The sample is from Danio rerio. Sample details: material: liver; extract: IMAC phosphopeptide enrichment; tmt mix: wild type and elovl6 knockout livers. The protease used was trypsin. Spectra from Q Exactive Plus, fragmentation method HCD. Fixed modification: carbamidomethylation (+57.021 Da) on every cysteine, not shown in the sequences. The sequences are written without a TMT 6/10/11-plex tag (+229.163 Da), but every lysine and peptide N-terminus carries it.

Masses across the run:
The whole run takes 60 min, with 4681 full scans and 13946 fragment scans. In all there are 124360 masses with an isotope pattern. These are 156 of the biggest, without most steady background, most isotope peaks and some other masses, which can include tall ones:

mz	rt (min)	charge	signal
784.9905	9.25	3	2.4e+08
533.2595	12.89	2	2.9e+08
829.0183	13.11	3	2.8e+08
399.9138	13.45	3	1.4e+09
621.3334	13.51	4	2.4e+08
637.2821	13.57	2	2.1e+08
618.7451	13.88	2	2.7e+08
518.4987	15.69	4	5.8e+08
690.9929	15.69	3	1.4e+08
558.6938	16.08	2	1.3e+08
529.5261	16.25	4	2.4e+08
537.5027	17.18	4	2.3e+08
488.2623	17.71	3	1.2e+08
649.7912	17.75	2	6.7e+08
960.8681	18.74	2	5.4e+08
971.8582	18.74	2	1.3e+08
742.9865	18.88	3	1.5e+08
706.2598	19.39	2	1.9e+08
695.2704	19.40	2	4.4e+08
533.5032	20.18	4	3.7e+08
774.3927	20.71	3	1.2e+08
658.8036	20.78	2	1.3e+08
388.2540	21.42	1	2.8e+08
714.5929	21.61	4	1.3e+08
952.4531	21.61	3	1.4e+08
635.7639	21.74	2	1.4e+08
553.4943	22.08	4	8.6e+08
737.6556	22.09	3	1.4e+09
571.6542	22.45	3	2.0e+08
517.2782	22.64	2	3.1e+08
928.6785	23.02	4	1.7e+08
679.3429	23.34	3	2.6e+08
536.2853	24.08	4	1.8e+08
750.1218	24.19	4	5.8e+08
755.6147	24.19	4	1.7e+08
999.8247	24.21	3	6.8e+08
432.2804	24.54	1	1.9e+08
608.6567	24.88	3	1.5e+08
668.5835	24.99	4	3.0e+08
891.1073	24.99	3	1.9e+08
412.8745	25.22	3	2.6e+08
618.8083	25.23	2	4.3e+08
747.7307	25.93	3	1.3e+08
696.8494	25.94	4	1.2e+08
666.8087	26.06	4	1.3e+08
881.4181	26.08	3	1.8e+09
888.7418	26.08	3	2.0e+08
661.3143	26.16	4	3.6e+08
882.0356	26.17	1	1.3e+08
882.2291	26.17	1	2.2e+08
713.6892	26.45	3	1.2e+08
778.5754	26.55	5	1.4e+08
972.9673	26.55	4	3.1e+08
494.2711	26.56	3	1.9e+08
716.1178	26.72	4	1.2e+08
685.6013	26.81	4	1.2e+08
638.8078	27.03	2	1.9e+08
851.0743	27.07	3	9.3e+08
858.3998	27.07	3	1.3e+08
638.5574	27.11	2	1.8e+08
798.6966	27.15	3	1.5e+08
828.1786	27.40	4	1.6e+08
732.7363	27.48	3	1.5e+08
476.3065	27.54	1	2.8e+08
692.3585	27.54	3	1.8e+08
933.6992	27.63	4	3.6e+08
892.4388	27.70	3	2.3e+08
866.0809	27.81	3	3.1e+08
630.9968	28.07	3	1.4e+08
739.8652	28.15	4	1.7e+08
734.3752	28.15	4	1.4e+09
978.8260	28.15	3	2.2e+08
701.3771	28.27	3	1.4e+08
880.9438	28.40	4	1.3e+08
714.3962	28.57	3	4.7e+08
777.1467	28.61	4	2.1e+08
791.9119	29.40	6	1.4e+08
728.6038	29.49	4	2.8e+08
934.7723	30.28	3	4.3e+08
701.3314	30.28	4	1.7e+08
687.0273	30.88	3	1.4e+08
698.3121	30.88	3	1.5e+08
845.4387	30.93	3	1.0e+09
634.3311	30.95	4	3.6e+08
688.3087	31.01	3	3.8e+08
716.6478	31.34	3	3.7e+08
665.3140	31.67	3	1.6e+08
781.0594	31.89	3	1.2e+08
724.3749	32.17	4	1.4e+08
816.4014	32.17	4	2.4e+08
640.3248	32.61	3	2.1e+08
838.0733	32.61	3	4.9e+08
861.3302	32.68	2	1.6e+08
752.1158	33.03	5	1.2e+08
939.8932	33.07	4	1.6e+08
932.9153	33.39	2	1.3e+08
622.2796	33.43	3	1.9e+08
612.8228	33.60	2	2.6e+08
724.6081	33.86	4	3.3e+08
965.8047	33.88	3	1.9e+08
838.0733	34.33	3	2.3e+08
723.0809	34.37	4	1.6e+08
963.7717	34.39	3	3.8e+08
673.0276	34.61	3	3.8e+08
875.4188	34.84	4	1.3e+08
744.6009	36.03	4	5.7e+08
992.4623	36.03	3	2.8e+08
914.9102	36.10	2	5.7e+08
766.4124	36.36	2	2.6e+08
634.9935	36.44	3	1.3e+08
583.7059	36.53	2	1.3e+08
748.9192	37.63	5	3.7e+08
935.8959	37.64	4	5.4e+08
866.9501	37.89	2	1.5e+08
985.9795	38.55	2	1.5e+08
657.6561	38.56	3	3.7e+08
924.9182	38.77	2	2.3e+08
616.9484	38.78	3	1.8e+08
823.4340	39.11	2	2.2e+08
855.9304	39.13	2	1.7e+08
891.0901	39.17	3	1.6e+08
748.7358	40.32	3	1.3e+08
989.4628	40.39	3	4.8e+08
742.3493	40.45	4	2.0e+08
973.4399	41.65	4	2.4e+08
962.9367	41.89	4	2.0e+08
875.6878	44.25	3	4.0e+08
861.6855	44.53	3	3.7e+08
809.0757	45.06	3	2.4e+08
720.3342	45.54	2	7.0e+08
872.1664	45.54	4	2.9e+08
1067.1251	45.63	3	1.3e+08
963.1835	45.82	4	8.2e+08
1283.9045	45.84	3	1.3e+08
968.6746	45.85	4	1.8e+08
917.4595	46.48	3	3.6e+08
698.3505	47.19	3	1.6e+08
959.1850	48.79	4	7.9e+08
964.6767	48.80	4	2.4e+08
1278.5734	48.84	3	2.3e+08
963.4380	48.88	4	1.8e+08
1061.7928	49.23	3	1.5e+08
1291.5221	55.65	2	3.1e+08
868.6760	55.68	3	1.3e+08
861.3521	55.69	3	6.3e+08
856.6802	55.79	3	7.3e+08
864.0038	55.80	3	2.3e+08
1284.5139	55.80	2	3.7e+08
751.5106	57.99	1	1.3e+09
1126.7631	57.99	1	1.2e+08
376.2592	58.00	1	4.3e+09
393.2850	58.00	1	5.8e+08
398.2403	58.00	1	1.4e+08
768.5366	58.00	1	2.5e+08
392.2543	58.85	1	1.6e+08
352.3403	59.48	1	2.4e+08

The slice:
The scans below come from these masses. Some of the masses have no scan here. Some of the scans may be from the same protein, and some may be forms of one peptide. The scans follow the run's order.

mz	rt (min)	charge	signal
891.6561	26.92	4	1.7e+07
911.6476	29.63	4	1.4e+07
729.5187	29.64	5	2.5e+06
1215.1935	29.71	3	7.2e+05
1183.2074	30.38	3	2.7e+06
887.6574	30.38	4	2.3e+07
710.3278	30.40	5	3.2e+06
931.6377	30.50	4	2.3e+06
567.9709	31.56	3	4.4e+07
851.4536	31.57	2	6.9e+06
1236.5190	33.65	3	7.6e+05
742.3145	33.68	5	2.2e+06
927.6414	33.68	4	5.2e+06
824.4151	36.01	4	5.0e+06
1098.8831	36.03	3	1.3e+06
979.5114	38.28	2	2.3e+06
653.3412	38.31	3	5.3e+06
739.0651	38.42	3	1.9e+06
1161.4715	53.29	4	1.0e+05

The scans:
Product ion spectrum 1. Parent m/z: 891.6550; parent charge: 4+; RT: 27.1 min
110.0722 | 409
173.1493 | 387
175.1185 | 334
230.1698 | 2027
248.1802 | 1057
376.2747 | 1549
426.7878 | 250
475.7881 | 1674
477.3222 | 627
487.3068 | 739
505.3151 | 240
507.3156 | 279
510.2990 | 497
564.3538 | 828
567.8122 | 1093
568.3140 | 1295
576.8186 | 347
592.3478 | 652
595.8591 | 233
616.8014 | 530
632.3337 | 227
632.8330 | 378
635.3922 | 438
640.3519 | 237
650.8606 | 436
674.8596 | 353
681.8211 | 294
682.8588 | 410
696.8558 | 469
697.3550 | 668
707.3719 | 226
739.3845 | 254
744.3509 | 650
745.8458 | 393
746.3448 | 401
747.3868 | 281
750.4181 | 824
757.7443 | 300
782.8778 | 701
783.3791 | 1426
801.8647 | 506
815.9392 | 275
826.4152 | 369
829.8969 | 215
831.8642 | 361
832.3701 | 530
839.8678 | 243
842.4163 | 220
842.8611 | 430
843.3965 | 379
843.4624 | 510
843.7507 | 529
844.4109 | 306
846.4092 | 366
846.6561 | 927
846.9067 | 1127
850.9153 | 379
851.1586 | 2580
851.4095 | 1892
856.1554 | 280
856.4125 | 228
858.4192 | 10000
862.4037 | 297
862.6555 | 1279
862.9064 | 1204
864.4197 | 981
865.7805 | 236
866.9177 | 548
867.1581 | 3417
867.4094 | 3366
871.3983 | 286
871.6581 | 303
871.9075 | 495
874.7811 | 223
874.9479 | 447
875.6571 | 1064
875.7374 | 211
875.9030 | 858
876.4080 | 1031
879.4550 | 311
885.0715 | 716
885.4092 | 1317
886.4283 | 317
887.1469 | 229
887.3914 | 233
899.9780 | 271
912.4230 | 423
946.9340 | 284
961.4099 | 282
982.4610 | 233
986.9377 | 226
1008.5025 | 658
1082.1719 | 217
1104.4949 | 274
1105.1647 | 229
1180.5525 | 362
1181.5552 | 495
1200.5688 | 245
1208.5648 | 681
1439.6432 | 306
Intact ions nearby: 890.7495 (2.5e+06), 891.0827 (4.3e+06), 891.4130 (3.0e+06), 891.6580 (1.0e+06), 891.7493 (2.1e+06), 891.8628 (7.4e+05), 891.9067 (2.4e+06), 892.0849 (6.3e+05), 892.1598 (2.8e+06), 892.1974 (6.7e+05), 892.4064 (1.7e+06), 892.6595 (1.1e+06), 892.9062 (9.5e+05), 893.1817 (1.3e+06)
Matches:
1) KVSAEM[Oxidation]EDESS[Phospho]VDDSYRENMDSEK (50%)
2) KVSAEM[Oxidation]EDES[Phospho]SVDDSYRENMDSEK (35%)
These differ only in where the modification sits.
Source protein: Sodium-coupled neutral amino acid transporter 4 isoform X1 (slc38a4, A0AC58J6E0)
Fragments explained for the first candidate:
mz,ion
867.1581,p-H3PO4(4+)
867.4094,p-H3PO4(4+) M+1
230.1698,whole tag
376.2747,y1
875.6571,p-CH4SO(4+)
875.9030,p-CH4SO(4+) M+1
487.3068,b5(2+)
592.3478,y3
744.3509,y10(2+)
801.8647,y11(2+)
874.9479,b12-H3PO4(2+)
682.8588,b8(2+)
747.3868,b9(2+)
505.3151,y2
887.3914,p-NH3(4+)
887.1469,p-H2O(4+)
707.3719,y4
986.9377,y15-H3PO4(2+)

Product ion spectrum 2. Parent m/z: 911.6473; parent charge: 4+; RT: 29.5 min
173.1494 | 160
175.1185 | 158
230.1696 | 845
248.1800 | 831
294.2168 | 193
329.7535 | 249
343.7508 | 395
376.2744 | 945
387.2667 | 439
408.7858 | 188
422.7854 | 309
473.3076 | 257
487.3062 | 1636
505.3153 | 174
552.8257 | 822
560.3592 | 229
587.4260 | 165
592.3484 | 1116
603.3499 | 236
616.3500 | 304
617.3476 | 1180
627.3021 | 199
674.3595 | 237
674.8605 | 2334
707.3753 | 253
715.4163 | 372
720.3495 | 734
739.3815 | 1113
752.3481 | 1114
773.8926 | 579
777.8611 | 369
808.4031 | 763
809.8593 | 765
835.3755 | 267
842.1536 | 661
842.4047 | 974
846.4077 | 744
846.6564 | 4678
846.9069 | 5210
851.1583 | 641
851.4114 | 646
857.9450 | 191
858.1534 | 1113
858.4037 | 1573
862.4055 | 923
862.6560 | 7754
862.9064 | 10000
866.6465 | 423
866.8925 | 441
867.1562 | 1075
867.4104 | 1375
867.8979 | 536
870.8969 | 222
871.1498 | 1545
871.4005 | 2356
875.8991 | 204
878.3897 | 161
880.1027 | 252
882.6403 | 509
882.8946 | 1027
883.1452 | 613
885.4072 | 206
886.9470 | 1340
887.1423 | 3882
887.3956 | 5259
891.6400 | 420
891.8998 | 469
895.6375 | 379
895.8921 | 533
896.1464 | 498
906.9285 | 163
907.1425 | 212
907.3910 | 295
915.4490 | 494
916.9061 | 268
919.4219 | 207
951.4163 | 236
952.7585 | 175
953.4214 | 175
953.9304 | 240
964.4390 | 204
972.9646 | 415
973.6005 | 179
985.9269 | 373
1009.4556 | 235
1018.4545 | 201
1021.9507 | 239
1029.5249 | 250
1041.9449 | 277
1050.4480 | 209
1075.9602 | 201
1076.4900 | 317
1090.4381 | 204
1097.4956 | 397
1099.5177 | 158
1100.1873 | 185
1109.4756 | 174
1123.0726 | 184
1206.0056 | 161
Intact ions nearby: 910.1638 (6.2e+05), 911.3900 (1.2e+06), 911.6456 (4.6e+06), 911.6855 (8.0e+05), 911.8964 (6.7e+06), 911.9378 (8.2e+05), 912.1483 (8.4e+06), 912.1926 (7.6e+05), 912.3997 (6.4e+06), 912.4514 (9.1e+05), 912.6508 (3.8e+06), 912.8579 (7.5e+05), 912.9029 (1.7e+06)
Matches:
1) KVSAEMEDES[Phospho]S[Phospho]VDDSYRENM[Oxidation]DSEK (99%)
Source protein: Sodium-coupled neutral amino acid transporter 4 isoform X1 (slc38a4, A0AC58J6E0)
Peaks accounted for:
mz,ion
887.3956,p-H3PO4(4+) M+1
887.1423,p-H3PO4(4+)
674.8605,b8(2+)
487.3062,b5(2+)
617.3476,b7(2+)
592.3484,y3
752.3481,y10(2+)
739.3815,b9(2+)
376.2744,y1
230.1696,whole tag
552.8257,b6(2+)
809.8593,y11(2+)
720.3495,y10-CH4SO(2+)
773.8926,b10-H3PO4(2+)
387.2667,b3(2+)
1097.4956,y7
343.7508,b2(2+)
777.8611,y11-CH4SO(2+)
422.7854,b4(2+)
907.3910,p-NH3(4+)
916.9061,y13(2+)
707.3753,y4
1021.9507,b14-H3PO4(2+)
907.1425,p-H2O(4+)
964.4390,b13-H3PO4(2+)
627.3021,y8(2+)
294.2168,b1(2+)
973.6005,b5
505.3153,y2
587.4260,b1
906.9285,b12-H3PO4(2+)

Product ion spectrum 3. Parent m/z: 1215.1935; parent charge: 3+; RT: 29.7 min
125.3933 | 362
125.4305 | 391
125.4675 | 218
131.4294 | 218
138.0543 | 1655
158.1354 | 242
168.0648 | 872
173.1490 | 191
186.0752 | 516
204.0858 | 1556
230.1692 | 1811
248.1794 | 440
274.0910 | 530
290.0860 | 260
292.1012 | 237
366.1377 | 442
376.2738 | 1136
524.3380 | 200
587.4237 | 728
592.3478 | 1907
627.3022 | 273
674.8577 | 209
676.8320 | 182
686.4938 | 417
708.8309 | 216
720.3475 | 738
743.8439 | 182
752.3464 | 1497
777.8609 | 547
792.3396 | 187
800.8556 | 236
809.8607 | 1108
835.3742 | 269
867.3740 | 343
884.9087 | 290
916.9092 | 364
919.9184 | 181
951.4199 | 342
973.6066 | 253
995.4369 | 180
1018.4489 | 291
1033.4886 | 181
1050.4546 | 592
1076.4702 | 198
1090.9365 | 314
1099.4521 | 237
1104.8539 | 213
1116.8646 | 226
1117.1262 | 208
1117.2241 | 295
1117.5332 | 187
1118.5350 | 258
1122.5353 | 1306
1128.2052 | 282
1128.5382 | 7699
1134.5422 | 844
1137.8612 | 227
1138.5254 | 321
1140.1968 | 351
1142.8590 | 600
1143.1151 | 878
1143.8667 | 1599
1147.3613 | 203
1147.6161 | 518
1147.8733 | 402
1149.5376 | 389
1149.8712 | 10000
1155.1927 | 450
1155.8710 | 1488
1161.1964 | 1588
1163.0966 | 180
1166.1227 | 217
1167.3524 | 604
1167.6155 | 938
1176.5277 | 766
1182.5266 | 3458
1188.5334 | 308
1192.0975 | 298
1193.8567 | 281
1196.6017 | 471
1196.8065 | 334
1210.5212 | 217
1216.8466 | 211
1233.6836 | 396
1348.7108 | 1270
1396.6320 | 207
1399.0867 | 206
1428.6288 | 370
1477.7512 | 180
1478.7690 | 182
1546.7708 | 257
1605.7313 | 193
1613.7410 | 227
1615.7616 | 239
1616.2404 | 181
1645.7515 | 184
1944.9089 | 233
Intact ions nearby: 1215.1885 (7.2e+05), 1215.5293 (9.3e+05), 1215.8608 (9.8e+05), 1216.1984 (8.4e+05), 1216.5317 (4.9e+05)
Same neutral mass as scan 2, in a different charge state and at about the same time. The peaks in common include scan 2's b5, b8(2+), y1, y3, y8(2+), y10(2+), y11(2+) and y13(2+).
Matches:
1) KVSAEMEDES[Phospho]S[Phospho]VDDSYRENM[Oxidation]DSEK (95%)
Source protein: Sodium-coupled neutral amino acid transporter 4 isoform X1 (slc38a4, A0AC58J6E0)
Peaks accounted for:
mz,ion
1182.5266,p-H3PO4(3+)
592.3478,y3
230.1692,whole tag
752.3464,y10(2+)
1348.7108,b8
376.2738,y1
809.8607,y11(2+)
720.3475,y10-CH4SO(2+)
587.4237,b1
777.8609,y11-CH4SO(2+)
686.4938,b2
1233.6836,b7
916.9092,y13(2+)
867.3740,y12(2+)
951.4199,y6-NH3
884.9087,y13-CH4SO(2+)
1193.8567,p-CH4SO(3+)
627.3022,y8(2+)
835.3742,y12-CH4SO(2+)
1546.7708,b10-H3PO4
973.6066,b5
800.8556,y11-H2O(2+)
708.8309,y9(2+)
674.8577,b8(2+)
676.8320,y9-CH4SO(2+)
1033.4886,y7-CH4SO
1477.7512,b9

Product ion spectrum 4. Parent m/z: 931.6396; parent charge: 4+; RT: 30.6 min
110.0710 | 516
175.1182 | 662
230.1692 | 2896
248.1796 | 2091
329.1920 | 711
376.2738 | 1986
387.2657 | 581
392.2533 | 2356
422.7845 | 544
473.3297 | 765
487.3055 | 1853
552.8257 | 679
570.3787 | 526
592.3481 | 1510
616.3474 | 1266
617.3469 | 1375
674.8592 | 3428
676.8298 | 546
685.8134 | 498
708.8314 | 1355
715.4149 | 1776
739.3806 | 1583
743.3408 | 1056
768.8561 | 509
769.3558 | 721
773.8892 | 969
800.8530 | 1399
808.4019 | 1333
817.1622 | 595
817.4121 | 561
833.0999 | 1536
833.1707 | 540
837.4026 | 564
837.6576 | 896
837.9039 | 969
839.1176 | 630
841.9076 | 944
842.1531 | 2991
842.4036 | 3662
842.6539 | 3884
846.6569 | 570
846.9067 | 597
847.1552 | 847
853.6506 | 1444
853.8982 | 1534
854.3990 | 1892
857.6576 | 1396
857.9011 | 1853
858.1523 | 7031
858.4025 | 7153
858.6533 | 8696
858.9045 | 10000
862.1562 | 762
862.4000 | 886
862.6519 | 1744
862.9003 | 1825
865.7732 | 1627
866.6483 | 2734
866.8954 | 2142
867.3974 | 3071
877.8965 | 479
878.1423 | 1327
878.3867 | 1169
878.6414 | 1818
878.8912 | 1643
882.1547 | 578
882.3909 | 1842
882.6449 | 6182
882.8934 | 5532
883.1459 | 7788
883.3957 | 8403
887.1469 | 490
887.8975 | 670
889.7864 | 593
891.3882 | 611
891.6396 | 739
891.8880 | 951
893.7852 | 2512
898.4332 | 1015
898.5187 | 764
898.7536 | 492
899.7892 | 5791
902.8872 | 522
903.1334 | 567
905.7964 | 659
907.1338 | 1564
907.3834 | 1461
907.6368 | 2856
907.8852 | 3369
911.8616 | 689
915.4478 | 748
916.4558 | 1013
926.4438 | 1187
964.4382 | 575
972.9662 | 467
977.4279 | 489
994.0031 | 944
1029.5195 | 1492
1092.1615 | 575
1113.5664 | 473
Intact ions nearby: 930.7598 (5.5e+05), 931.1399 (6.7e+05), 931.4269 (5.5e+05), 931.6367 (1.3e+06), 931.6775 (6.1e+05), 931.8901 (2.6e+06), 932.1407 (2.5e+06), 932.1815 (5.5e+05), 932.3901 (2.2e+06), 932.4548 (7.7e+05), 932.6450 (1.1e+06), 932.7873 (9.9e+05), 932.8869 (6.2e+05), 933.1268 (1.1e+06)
Relative to scan 2, this peptide measures about 79.97 Da heavier. Recurring here: scan 2's b4(2+), b5(2+), b6(2+), b7(2+), b8(2+), b9(2+), y1 and y3.
Matches:
1) KVSAEMEDES[Phospho]S[Phospho]VDDS[Phospho]YRENM[Oxidation]DSEK (85%)
Source protein: Sodium-coupled neutral amino acid transporter 4 isoform X1 (slc38a4, A0AC58J6E0)
Peaks accounted for:
mz,ion
674.8592,b8(2+)
907.8852,p-H3PO4(4+) M+3
230.1692,whole tag
907.6368,p-H3PO4(4+) M+2
376.2738,y1
487.3055,b5(2+)
739.3806,b9(2+)
907.1338,p-H3PO4(4+)
592.3481,y3
907.3834,p-H3PO4(4+) M+1
800.8530,y11-H3PO4(2+)
617.3469,b7(2+)
708.8314,y9(2+)
743.3408,y10-H3PO4(2+)
773.8892,b10-H3PO4(2+)
552.8257,b6(2+)
387.2657,b3(2+)
964.4382,b13-H3PO4(2+)
676.8298,y9-CH4SO(2+)
422.7845,b4(2+)

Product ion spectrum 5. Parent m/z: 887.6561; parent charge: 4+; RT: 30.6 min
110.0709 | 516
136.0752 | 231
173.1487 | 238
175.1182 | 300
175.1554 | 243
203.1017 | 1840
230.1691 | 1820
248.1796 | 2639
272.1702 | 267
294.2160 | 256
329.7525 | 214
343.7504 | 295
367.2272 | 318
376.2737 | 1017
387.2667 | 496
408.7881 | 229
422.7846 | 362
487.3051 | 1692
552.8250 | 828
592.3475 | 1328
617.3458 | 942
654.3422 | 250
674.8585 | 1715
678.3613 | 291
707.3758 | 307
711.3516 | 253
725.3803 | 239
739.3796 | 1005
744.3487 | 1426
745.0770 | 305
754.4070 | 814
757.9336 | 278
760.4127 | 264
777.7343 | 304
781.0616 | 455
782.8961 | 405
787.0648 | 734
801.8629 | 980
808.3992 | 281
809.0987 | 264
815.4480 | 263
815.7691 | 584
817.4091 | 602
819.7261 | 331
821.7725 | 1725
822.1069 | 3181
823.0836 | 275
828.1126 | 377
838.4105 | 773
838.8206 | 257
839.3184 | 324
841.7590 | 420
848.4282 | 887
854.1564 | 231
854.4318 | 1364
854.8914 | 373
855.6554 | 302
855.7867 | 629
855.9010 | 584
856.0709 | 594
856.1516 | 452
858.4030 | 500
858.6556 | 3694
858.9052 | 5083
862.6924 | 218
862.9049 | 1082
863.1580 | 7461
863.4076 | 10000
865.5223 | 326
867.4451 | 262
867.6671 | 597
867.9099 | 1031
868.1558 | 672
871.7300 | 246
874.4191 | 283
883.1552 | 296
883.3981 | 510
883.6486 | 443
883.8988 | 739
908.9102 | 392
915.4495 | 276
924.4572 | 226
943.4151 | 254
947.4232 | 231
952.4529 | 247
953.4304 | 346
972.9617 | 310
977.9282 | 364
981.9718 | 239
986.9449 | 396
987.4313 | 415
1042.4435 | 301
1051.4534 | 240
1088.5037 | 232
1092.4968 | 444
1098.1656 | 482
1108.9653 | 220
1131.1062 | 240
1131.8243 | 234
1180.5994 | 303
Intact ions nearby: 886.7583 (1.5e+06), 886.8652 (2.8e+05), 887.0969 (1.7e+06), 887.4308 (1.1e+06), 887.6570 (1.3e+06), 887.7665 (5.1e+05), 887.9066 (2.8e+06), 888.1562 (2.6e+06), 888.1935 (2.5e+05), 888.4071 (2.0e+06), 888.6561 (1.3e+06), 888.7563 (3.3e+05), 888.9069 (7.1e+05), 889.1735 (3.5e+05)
Against scan 3, the neutral mass is about 95.96 Da lighter. Recurring here: scan 3's b8(2+), y1 and y3.
Matches:
1) KVSAEMEDESS[Phospho]VDDSYRENMDSEK (95%)
Source protein: Sodium-coupled neutral amino acid transporter 4 isoform X1 (slc38a4, A0AC58J6E0)
Peaks accounted for:
mz,ion
863.4076,p-H3PO4(4+) M+1
863.1580,p-H3PO4(4+)
230.1691,whole tag
674.8585,b8(2+)
487.3051,b5(2+)
744.3487,y10(2+)
592.3475,y3
376.2737,y1
739.3796,b9(2+)
801.8629,y11(2+)
617.3458,b7(2+)
552.8250,b6(2+)
838.4105,y5
883.8988,p-NH3(4+) M+2
817.4091,b11-H3PO4(2+)
883.3981,p-NH3(4+)
387.2667,b3(2+)
883.6486,p-NH3(4+) M+1
782.8961,b10(2+)
986.9449,y15-H3PO4(2+)
908.9102,y13(2+)
422.7846,b4(2+)
707.3758,y4
883.1552,p-H2O(4+)
343.7504,b2(2+)
294.2160,b1(2+)
943.4151,y14-H3PO4(2+)
952.4529,y6
1051.4534,y16-H3PO4(2+)
981.9718,b14-H3PO4(2+)
136.0752,imm. Y
924.4572,b13-H3PO4(2+)
1108.9653,y17-H3PO4(2+)

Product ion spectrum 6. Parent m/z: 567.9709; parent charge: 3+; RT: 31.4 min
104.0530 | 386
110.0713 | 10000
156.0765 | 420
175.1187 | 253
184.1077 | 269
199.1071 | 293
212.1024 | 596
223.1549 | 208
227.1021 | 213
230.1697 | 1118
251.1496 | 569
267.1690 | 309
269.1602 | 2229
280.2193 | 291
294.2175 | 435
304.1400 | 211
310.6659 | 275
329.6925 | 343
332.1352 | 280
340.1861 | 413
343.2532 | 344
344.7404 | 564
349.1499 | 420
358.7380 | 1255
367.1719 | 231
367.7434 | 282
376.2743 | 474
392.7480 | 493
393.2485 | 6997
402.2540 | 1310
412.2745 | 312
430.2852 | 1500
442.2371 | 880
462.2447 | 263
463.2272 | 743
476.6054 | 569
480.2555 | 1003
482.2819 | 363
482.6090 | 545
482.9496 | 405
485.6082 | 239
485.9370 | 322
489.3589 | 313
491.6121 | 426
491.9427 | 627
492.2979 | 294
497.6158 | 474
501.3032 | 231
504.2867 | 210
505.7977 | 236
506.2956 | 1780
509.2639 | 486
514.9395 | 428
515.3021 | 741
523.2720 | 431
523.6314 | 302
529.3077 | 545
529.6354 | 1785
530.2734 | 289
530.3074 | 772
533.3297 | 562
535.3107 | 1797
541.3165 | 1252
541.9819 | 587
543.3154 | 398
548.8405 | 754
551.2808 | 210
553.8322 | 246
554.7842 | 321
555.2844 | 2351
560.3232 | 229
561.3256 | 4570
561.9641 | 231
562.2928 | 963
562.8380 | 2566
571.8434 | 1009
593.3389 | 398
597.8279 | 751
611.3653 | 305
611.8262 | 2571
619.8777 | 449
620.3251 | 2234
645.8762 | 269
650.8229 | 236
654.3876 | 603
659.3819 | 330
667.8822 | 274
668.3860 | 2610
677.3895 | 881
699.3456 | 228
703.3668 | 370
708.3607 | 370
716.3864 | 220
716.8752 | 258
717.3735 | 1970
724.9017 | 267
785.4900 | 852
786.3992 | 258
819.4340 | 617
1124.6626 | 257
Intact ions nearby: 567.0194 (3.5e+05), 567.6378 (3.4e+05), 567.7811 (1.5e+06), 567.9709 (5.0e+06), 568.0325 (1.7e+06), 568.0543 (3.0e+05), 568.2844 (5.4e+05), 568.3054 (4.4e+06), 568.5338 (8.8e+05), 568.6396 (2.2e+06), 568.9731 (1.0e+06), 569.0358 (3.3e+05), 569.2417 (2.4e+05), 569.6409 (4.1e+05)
Matches:
1) KES[Phospho]PELPNHL (99%)
Source protein: alpha-1,2-Mannosidase (man1a1, Q5RHM7)
Peaks accounted for:
mz,ion
110.0713,imm. H
393.2485,b3-H3PO4(2+)
668.3860,b8-H3PO4(2+)
611.8262,b6(2+)
562.8380,b6-H3PO4(2+)
555.2844,b5(2+)
269.1602,y2
717.3735,b8(2+)
535.3107,p-H3PO4(3+)
506.2956,b5-H3PO4(2+)
358.7380,b2(2+)
230.1697,whole tag
480.2555,y4
562.2928,p-NH3(3+)
442.2371,b3(2+)
785.4900,b3-H3PO4
463.2272,y4-NH3
819.4340,y7
212.1024,int. PN
251.1496,y2-H2O
294.2175,b1(2+)
340.1861,int. PEL
593.3389,y5
611.3653,b7-H3PO4(2+)
199.1071,int. PE-CO
184.1077,int. PN-CO
462.2447,y4-H2O
1124.6626,b6-H3PO4
561.9641,p-H2O(3+)
227.1021,int. PE
551.2808,int. PELPN

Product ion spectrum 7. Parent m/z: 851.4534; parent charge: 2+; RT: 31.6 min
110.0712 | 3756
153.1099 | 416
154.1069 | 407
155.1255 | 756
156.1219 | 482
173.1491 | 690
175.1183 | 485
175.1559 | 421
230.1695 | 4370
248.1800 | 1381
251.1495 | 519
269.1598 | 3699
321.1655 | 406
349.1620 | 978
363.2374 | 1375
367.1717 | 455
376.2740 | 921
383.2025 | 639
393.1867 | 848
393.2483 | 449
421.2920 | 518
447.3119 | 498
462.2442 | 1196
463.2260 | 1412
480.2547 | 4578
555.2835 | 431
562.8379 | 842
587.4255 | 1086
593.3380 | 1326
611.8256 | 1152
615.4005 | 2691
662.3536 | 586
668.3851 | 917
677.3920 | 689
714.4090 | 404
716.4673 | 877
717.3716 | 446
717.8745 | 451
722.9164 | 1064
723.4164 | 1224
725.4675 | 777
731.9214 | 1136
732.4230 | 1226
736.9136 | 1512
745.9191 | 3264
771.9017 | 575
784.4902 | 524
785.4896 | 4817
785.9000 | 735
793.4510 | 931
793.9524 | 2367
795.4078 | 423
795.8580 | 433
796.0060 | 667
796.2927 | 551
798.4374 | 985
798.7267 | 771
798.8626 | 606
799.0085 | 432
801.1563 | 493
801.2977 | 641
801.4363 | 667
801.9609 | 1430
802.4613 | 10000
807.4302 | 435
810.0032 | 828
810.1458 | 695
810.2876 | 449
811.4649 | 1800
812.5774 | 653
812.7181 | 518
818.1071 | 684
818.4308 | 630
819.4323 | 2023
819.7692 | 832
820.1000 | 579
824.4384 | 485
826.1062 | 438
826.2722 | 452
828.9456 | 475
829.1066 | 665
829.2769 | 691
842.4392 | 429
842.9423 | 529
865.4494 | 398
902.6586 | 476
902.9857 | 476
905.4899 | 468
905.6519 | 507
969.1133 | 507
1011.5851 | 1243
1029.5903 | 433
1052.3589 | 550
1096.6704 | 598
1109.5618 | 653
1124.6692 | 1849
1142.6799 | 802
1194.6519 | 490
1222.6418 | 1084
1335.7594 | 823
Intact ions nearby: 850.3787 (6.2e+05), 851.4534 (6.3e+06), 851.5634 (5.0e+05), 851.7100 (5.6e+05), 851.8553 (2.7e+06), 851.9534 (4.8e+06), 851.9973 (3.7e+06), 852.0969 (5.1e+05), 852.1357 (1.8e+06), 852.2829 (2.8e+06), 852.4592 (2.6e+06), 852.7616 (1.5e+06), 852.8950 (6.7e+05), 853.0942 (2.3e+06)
The same neutral mass as scan 6, at another charge and at about the same time. Recurring here: scan 6's b5(2+), b6(2+), b8(2+), y2, y4, y5 and y7.
Matches:
1) KES[Phospho]PELPNHL (99%)
Source protein: alpha-1,2-Mannosidase (man1a1, Q5RHM7)
Peaks accounted for:
mz,ion
802.4613,p-H3PO4(2+)
785.4896,b3-H3PO4
480.2547,y4
230.1695,whole tag
110.0712,imm. H
269.1598,y2
819.4323,y7
1124.6692,b6-H3PO4
736.9136,b9-H3PO4(2+)
463.2260,y4-NH3
593.3380,y5
1011.5851,b5-H3PO4
462.2442,y4-H2O
611.8256,b6(2+)
587.4255,b1
1222.6418,b6
349.1620,int. PNH
668.3851,b8-H3PO4(2+)
716.4673,b2
562.8379,b6-H3PO4(2+)
1335.7594,b8-H3PO4
785.9000,b9(2+)
1109.5618,b5
383.2025,y3
842.9423,p-NH3(2+)
251.1495,y2-H2O
1194.6519,a6
717.8745,b8(2+) M+1
717.3716,b8(2+)
555.2835,b5(2+)
842.4392,p-H2O(2+)
865.4494,b3-H2O

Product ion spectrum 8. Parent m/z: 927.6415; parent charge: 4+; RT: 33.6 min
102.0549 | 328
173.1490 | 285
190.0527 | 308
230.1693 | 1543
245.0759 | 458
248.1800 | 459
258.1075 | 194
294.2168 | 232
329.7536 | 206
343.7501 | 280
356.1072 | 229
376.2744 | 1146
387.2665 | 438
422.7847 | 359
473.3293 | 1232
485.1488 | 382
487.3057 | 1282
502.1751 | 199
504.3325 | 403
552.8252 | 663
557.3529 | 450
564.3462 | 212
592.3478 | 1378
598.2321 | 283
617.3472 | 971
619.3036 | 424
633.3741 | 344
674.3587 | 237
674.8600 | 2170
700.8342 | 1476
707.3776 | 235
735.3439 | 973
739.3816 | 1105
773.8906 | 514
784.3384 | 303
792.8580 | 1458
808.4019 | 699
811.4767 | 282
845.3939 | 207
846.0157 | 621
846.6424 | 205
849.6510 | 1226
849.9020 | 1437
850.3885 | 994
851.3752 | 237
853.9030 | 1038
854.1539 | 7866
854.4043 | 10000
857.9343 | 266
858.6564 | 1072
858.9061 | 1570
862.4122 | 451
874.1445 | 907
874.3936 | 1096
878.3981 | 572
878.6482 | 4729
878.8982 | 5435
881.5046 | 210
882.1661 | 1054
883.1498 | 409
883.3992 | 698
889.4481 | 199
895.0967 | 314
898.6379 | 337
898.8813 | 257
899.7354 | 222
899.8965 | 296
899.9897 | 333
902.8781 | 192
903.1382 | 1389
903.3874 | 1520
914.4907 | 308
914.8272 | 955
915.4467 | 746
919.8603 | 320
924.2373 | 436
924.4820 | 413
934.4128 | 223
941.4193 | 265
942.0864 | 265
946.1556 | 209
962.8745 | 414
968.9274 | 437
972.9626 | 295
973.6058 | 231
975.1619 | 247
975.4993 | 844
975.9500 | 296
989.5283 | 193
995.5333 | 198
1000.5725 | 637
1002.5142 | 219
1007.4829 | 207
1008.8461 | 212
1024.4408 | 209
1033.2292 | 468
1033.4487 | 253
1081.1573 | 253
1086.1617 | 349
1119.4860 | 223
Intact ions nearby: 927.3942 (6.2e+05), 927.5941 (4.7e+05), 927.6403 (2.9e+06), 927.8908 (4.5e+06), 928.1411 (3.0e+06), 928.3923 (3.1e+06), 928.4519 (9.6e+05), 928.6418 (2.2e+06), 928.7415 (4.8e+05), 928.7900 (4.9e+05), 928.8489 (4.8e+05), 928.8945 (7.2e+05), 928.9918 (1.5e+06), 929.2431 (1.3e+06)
Against scan 5, the neutral mass is about 159.94 Da heavier. Recurring here: scan 5's b5(2+), b6(2+), b7(2+), b8(2+), b9(2+), y1, y3 and y4.
Matches:
1) KVSAEMEDES[Phospho]S[Phospho]VDDS[Phospho]YRENMDSEK (98%)
Source protein: Sodium-coupled neutral amino acid transporter 4 isoform X1 (slc38a4, A0AC58J6E0)
Peaks accounted for:
mz,ion
674.8600,b8(2+)
230.1693,whole tag
903.3874,p-H3PO4(4+) M+1
700.8342,y9(2+)
792.8580,y11-H3PO4(2+)
903.1382,p-H3PO4(4+)
592.3478,y3
487.3057,b5(2+)
376.2744,y1
739.3816,b9(2+)
735.3439,y10-H3PO4(2+)
617.3472,b7(2+)
552.8252,b6(2+)
773.8906,b10-H3PO4(2+)
387.2665,b3(2+)
619.3036,y8(2+)
422.7847,b4(2+)
102.0549,imm. E
784.3384,y10(2+)
343.7501,b2(2+)
707.3776,y4
294.2168,b1(2+)
973.6058,b5

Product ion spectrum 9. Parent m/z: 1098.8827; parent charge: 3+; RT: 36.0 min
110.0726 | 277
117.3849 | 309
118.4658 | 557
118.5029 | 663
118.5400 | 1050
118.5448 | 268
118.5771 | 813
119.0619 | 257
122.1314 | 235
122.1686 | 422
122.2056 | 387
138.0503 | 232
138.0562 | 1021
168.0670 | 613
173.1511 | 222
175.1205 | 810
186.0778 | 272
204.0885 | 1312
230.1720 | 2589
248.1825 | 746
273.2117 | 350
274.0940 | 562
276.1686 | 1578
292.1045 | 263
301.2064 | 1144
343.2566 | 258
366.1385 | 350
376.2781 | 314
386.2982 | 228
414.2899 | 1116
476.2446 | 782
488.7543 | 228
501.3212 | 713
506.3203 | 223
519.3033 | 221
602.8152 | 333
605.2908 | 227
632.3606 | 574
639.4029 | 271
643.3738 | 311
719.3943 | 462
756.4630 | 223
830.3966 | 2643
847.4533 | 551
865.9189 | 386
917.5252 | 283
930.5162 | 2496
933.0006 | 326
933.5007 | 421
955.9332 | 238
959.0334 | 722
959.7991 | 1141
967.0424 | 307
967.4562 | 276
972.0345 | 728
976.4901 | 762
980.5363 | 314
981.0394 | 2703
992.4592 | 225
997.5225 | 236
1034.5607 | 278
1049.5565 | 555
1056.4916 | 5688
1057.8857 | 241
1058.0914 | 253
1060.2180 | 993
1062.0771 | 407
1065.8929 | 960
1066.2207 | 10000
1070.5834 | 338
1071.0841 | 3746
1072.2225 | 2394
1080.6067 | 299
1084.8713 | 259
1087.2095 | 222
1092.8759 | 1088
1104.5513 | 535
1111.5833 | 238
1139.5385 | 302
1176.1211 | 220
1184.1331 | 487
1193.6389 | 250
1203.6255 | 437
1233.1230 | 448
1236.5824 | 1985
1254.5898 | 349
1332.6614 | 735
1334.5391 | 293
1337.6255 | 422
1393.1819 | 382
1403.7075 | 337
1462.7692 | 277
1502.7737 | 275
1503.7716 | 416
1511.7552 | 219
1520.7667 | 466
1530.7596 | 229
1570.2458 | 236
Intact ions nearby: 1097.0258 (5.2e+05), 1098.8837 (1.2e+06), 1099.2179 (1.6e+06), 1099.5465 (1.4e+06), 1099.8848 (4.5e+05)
Matches:
1) ALSMSQEQVEAVKTPT[Phospho]PEPQEAETR (90%)
2) ALSMSQEQVEAVKT[Phospho]PTPEPQEAETR (5%)
These differ only in where the modification sits.
Source protein: Nuclear receptor-binding protein 2 (nrbp2b, A0A8M9PXK2)
Fragments explained for the first candidate:
mz,ion
1066.2207,p-H3PO4(3+)
1056.4916,y9
1071.0841,b16-H3PO4(2+)
981.0394,b14(2+)
830.3966,y7
930.5162,b13(2+)
1236.5824,y11-H3PO4
276.1686,y2
301.2064,b1
414.2899,b2
1092.8759,p-H2O(3+)
175.1205,y1
476.2446,y4
976.4901,b7
1332.6614,b10
972.0345,b14-H2O(2+)
501.3212,b3
632.3606,b4
847.4533,b6
1104.5513,b8
1184.1331,b18-H3PO4(2+)
719.3943,b5
1233.1230,b18(2+)
1203.6255,b9
1337.6255,y12-H3PO4
933.5007,y15-H3PO4(2+) M+1
1503.7716,b12 M+1
273.2117,a1
1403.7075,b11
933.0006,y15-H3PO4(2+)
1139.5385,y10-H3PO4
1502.7737,b12
997.5225,y16-H3PO4(2+)
386.2982,a2
605.2908,y5

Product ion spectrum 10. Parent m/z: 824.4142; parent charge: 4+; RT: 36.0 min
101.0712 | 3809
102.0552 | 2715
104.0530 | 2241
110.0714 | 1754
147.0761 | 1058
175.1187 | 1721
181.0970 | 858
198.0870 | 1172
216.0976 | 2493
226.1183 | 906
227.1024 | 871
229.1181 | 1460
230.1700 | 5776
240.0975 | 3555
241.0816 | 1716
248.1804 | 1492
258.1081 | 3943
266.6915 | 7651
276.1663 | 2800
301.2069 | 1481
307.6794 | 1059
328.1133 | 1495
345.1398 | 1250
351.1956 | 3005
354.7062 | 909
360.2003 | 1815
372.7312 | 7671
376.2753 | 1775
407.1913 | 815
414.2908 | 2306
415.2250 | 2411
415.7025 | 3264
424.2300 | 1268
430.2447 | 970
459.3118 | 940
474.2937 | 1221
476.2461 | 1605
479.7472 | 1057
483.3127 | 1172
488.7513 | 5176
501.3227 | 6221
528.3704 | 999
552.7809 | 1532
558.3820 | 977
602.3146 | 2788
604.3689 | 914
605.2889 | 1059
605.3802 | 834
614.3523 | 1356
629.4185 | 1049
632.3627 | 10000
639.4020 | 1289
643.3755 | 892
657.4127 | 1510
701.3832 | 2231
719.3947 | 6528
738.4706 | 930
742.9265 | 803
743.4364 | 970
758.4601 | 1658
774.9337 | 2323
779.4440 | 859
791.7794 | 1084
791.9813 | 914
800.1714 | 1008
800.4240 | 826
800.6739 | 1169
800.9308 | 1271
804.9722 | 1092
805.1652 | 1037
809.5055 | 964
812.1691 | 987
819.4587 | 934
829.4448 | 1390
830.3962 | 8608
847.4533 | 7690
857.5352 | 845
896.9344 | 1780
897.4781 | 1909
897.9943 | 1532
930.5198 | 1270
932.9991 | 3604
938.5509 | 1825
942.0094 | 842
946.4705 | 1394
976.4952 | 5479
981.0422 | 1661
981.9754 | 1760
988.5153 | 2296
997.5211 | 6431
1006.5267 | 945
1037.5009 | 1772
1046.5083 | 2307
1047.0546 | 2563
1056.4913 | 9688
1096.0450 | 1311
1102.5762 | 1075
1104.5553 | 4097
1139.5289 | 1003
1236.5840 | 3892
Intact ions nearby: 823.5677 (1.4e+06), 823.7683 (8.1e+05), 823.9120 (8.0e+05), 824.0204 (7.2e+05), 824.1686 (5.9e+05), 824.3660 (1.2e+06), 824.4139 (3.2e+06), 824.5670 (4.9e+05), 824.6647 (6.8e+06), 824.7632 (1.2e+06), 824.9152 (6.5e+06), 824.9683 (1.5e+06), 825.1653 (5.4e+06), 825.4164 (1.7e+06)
The same neutral mass as scan 9, in a different charge state and at about the same time. Recurring here: that scan's b13(2+), b14(2+), y1, y2, y4, y5, y7 and y9.
Matches:
1) ALSMSQEQVEAVKTPT[Phospho]PEPQEAETR (99%)
Source protein: Nuclear receptor-binding protein 2 (nrbp2b, A0A8M9PXK2)
Peaks accounted for:
mz,ion
632.3627,b4
1056.4913,y9
830.3962,y7
847.4533,b6
719.3947,b5
997.5211,y16-H3PO4(2+)
501.3227,b3
230.1700,whole tag
976.4952,b7
1104.5553,b8
258.1081,int. QE
1236.5840,y11-H3PO4
101.0712,imm. Q
932.9991,y15-H3PO4(2+)
240.0975,int. QE-H2O
415.7025,y7(2+)
276.1663,y2
102.0552,imm. E
1047.0546,y17-H3PO4(2+)
216.0976,int. SQ
1046.5083,y16(2+)
414.2908,b2
104.0530,imm. M
701.3832,b5-H2O
897.4781,y14-H3PO4(2+)
896.9344,y13(2+)
1037.5009,y16-H2O(2+)
175.1187,y1
981.0422,b14(2+)
476.2461,y4
657.4127,int. EAVK
301.2069,b1
229.1181,int. VE
946.4705,y14(2+)
829.4448,b6-H2O
614.3523,b4-H2O
1096.0450,y17(2+)
930.5198,b13(2+)
345.1398,int. SQE
198.0870,int. SQ-H2O
483.3127,b3-H2O
605.2889,y5
629.4185,int. AVKT
1139.5289,y10-H3PO4
528.3704,int. AVK
558.3820,int. VKT
459.3118,int. KT
819.4587,a6
604.3689,a4
226.1183,int. PQ
227.1024,int. PE
407.1913,y7-NH3(2+)

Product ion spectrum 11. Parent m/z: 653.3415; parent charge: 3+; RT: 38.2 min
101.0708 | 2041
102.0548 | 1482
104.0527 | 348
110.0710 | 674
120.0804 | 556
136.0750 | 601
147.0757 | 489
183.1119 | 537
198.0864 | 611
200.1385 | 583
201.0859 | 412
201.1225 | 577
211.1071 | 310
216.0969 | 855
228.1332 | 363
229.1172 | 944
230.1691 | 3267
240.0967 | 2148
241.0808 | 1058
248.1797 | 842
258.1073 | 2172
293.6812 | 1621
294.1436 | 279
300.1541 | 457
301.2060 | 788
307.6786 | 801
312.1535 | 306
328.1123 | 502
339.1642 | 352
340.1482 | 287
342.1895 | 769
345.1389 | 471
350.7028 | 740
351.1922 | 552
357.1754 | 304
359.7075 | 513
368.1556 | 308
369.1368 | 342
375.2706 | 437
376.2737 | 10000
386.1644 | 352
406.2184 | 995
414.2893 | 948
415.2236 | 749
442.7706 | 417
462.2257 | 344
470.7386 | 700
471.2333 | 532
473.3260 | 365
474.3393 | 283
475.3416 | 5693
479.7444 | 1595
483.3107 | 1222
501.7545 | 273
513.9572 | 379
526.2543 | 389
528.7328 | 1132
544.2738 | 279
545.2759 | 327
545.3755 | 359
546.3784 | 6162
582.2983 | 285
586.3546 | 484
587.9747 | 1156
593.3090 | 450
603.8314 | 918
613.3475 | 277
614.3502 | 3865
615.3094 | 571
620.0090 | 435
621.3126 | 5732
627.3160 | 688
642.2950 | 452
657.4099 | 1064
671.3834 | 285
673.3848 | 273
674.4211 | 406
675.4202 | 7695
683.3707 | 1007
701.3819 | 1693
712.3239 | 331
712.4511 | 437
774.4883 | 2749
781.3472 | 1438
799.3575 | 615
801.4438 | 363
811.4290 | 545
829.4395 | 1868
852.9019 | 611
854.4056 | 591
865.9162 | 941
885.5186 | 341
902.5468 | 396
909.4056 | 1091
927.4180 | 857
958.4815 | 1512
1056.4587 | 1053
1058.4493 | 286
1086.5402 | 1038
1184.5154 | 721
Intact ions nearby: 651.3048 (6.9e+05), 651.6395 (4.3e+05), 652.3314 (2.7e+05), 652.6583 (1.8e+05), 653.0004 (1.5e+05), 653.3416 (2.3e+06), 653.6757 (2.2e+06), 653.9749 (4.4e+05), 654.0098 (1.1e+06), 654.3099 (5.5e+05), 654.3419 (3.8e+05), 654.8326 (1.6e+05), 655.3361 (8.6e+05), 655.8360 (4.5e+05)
Matches:
1) ALS[Phospho]MSQEQVEAVK (99%)
Source protein: Nuclear receptor-binding protein 2 (nrbp2b, A0A8M9PXK2)
Peaks accounted for:
mz,ion
376.2737,y1
675.4202,y4
546.3784,y3
475.3416,y2
614.3502,b4-H3PO4
230.1691,whole tag
774.4883,y5
258.1073,int. QE
240.0967,int. QE-H2O
101.0708,imm. Q
829.4395,b6-H3PO4
701.3819,b5-H3PO4
958.4815,b7-H3PO4
102.0548,imm. E
781.3472,b5-H2O
483.3107,b3-H3PO4
909.4056,b6-H2O
657.4099,y4-H2O
1056.4587,b7
1086.5402,b8-H3PO4
414.2893,b2
229.1172,int. VE
927.4180,b6
216.0969,int. SQ
301.2060,b1
1184.5154,b8
799.3575,b5
198.0864,int. SQ-H2O
200.1385,int. QV-CO
201.1225,int. VE-CO
345.1389,int. SQE
300.1541,int. VEA
442.7706,y6-H2O(2+)
201.0859,int. EA
902.5468,y6
228.1332,int. QV
339.1642,int. EQV-H2O
386.1644,int. QEQ
104.0527,imm. M
885.5186,y6-NH3
712.3239,b4
211.1071,int. VE-H2O
368.1556,int. QEQ-H2O
357.1754,int. EQV

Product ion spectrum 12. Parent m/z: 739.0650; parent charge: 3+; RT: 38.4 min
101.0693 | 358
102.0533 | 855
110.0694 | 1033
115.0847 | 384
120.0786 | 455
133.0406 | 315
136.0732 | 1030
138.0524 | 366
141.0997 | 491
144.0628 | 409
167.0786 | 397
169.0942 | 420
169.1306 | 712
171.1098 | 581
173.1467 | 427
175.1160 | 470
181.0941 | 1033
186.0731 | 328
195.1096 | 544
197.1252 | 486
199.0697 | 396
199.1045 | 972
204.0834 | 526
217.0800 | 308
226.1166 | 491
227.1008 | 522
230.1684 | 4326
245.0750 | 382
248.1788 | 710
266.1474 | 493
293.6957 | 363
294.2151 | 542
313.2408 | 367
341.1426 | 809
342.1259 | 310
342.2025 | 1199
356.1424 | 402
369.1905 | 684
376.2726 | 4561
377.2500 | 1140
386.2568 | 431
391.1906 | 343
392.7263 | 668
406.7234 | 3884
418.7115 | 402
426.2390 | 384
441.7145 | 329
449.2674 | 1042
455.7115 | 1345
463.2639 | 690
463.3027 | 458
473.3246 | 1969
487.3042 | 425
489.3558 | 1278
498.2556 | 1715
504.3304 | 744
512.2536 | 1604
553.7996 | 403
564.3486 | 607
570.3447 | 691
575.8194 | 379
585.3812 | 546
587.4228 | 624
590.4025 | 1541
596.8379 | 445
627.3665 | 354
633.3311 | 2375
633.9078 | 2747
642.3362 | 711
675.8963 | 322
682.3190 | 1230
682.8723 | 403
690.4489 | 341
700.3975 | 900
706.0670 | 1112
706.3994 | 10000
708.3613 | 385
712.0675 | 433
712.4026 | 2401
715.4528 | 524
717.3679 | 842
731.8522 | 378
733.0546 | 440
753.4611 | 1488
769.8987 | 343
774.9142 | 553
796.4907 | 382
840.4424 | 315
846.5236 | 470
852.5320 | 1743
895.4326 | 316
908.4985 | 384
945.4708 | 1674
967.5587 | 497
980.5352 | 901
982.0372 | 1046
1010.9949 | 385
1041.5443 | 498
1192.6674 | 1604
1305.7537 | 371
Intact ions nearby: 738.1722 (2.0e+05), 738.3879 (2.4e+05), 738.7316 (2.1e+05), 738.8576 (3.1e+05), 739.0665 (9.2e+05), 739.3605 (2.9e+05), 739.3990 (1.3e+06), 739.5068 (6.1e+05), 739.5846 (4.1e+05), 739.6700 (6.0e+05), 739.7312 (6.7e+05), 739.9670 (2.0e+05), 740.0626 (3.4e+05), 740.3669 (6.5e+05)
Matches: no confident match

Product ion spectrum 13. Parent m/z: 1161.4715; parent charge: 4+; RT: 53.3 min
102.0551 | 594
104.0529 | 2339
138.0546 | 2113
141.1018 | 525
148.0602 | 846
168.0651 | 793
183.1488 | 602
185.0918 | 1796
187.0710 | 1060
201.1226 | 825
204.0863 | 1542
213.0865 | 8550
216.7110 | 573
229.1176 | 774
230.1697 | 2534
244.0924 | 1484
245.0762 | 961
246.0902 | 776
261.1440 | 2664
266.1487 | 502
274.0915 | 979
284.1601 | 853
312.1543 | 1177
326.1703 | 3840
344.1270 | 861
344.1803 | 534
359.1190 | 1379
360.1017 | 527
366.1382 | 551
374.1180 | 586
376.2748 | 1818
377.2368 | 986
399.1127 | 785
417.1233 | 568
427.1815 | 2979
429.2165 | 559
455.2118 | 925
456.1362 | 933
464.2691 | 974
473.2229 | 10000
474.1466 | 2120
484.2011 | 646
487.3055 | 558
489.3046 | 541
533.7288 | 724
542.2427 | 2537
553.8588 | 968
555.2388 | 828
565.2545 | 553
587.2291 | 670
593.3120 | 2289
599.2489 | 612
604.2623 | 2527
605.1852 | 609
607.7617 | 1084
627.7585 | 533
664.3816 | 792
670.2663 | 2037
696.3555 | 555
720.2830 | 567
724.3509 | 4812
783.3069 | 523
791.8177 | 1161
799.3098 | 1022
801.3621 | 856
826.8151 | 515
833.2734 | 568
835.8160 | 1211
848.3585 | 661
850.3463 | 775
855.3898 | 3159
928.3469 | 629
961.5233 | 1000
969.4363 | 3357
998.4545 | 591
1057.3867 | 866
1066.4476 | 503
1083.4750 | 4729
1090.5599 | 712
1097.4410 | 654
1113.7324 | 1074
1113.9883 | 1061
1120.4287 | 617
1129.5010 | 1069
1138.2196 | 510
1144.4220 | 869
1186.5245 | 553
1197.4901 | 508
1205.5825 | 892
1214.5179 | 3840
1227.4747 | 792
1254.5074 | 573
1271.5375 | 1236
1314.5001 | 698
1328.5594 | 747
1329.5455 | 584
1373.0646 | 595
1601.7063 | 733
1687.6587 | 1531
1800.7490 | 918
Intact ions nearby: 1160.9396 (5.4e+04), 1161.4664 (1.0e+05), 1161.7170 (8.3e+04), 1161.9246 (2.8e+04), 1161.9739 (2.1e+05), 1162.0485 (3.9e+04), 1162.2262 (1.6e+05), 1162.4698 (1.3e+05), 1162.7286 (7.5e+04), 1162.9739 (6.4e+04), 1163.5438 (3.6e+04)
Matches:
1) FSEMMNNMGGEDDLPDVDGADEEESPDS[Phospho]DDEKMPDLE (90%)
2) FSEMMNNMGGEDDLPDVDGADEEES[Phospho]PDSDDEKMPDLE (5%)
These differ only in where the modification sits.
Source protein: Prostaglandin E synthase 3 (ptges3a, Q7SZQ8)
Fragments explained for the first candidate:
mz,ion
473.2229,y4
213.0865,int. PD
724.3509,b4
1083.4750,b7
326.1703,int. DLP
1214.5179,b8
969.4363,b6
855.3898,b5
427.1815,int. PDVD
261.1440,y2
230.1697,whole tag
604.2623,y5
104.0529,imm. M
593.3120,b3
185.0918,int. SP
1687.6587,b13
244.0924,int. GGE
359.1190,int. GGED
1271.5375,b9
312.1543,int. PDV
187.0710,int. GE
961.5233,y6
377.2368,b1
464.2691,b2
245.0762,int. ED
455.2118,y4-H2O
1800.7490,b14
1205.5825,y8
344.1270,int. MPD
801.3621,y12-H3PO4(2+)
148.0602,y1
555.2388,int. PDVDGA
201.1226,int. DL-CO
246.0902,int. MN
850.3463,y12(2+)
229.1176,int. DL
1328.5594,b10
1601.7063,y12-H3PO4
1090.5599,y7
484.2011,int. PDVDG
1373.0646,y23-H3PO4(2+)
102.0551,imm. E
374.1180,int. DEE
1254.5074,b9-NH3
417.1233,int. GEDD
487.3055,int. EK
696.3555,a4
1186.5245,a8
489.3046,int. KM
360.1017,int. EDD
1197.4901,b8-NH3
1066.4476,b7-NH3

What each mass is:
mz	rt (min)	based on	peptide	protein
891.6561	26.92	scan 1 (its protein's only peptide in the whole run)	KVSAEM[Oxidation]EDESS[Phospho]VDDSYRENMDSEK (site uncertain)	slc38a4 (rests on one peptide)
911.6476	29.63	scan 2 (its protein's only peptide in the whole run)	KVSAEMEDES[Phospho]S[Phospho]VDDSYRENM[Oxidation]DSEK	slc38a4 (rests on one peptide)
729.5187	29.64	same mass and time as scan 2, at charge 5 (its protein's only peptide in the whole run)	KVSAEMEDES[Phospho]S[Phospho]VDDSYRENM[Oxidation]DSEK	slc38a4 (rests on one peptide)
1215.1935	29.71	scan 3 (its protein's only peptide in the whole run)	KVSAEMEDES[Phospho]S[Phospho]VDDSYRENM[Oxidation]DSEK	slc38a4 (rests on one peptide)
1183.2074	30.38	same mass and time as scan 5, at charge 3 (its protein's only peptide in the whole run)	KVSAEMEDESS[Phospho]VDDSYRENMDSEK	slc38a4 (rests on one peptide)
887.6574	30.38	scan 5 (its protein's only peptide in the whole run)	KVSAEMEDESS[Phospho]VDDSYRENMDSEK	slc38a4 (rests on one peptide)
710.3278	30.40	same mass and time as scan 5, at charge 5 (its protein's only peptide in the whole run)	KVSAEMEDESS[Phospho]VDDSYRENMDSEK	slc38a4 (rests on one peptide)
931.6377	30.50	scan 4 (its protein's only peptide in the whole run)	KVSAEMEDES[Phospho]S[Phospho]VDDS[Phospho]YRENM[Oxidation]DSEK	slc38a4 (rests on one peptide)
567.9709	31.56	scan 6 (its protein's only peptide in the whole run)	KES[Phospho]PELPNHL	man1a1 (rests on one peptide)
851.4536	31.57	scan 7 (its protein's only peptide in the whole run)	KES[Phospho]PELPNHL	man1a1 (rests on one peptide)
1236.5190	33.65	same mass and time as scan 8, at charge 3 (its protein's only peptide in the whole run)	KVSAEMEDES[Phospho]S[Phospho]VDDS[Phospho]YRENMDSEK	slc38a4 (rests on one peptide)
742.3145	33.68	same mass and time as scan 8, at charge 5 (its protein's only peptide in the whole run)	KVSAEMEDES[Phospho]S[Phospho]VDDS[Phospho]YRENMDSEK	slc38a4 (rests on one peptide)
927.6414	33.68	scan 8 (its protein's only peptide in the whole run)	KVSAEMEDES[Phospho]S[Phospho]VDDS[Phospho]YRENMDSEK	slc38a4 (rests on one peptide)
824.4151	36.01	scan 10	ALSMSQEQVEAVKTPT[Phospho]PEPQEAETR	nrbp2b
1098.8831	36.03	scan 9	ALSMSQEQVEAVKTPT[Phospho]PEPQEAETR (site uncertain)	nrbp2b
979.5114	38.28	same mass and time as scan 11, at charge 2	ALS[Phospho]MSQEQVEAVK	nrbp2b
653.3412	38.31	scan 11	ALS[Phospho]MSQEQVEAVK	nrbp2b
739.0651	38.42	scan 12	not assigned	-
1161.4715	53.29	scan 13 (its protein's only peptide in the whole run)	FSEMMNNMGGEDDLPDVDGADEEESPDS[Phospho]DDEKMPDLE (site uncertain)	ptges3a (rests on one peptide)

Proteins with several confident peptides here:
- Scans 9, 10 and 11: 2 peptides of Nuclear receptor-binding protein 2 (nrbp2b, A0A8M9PXK2). These scans cover residues 403-427 of its 513 residues.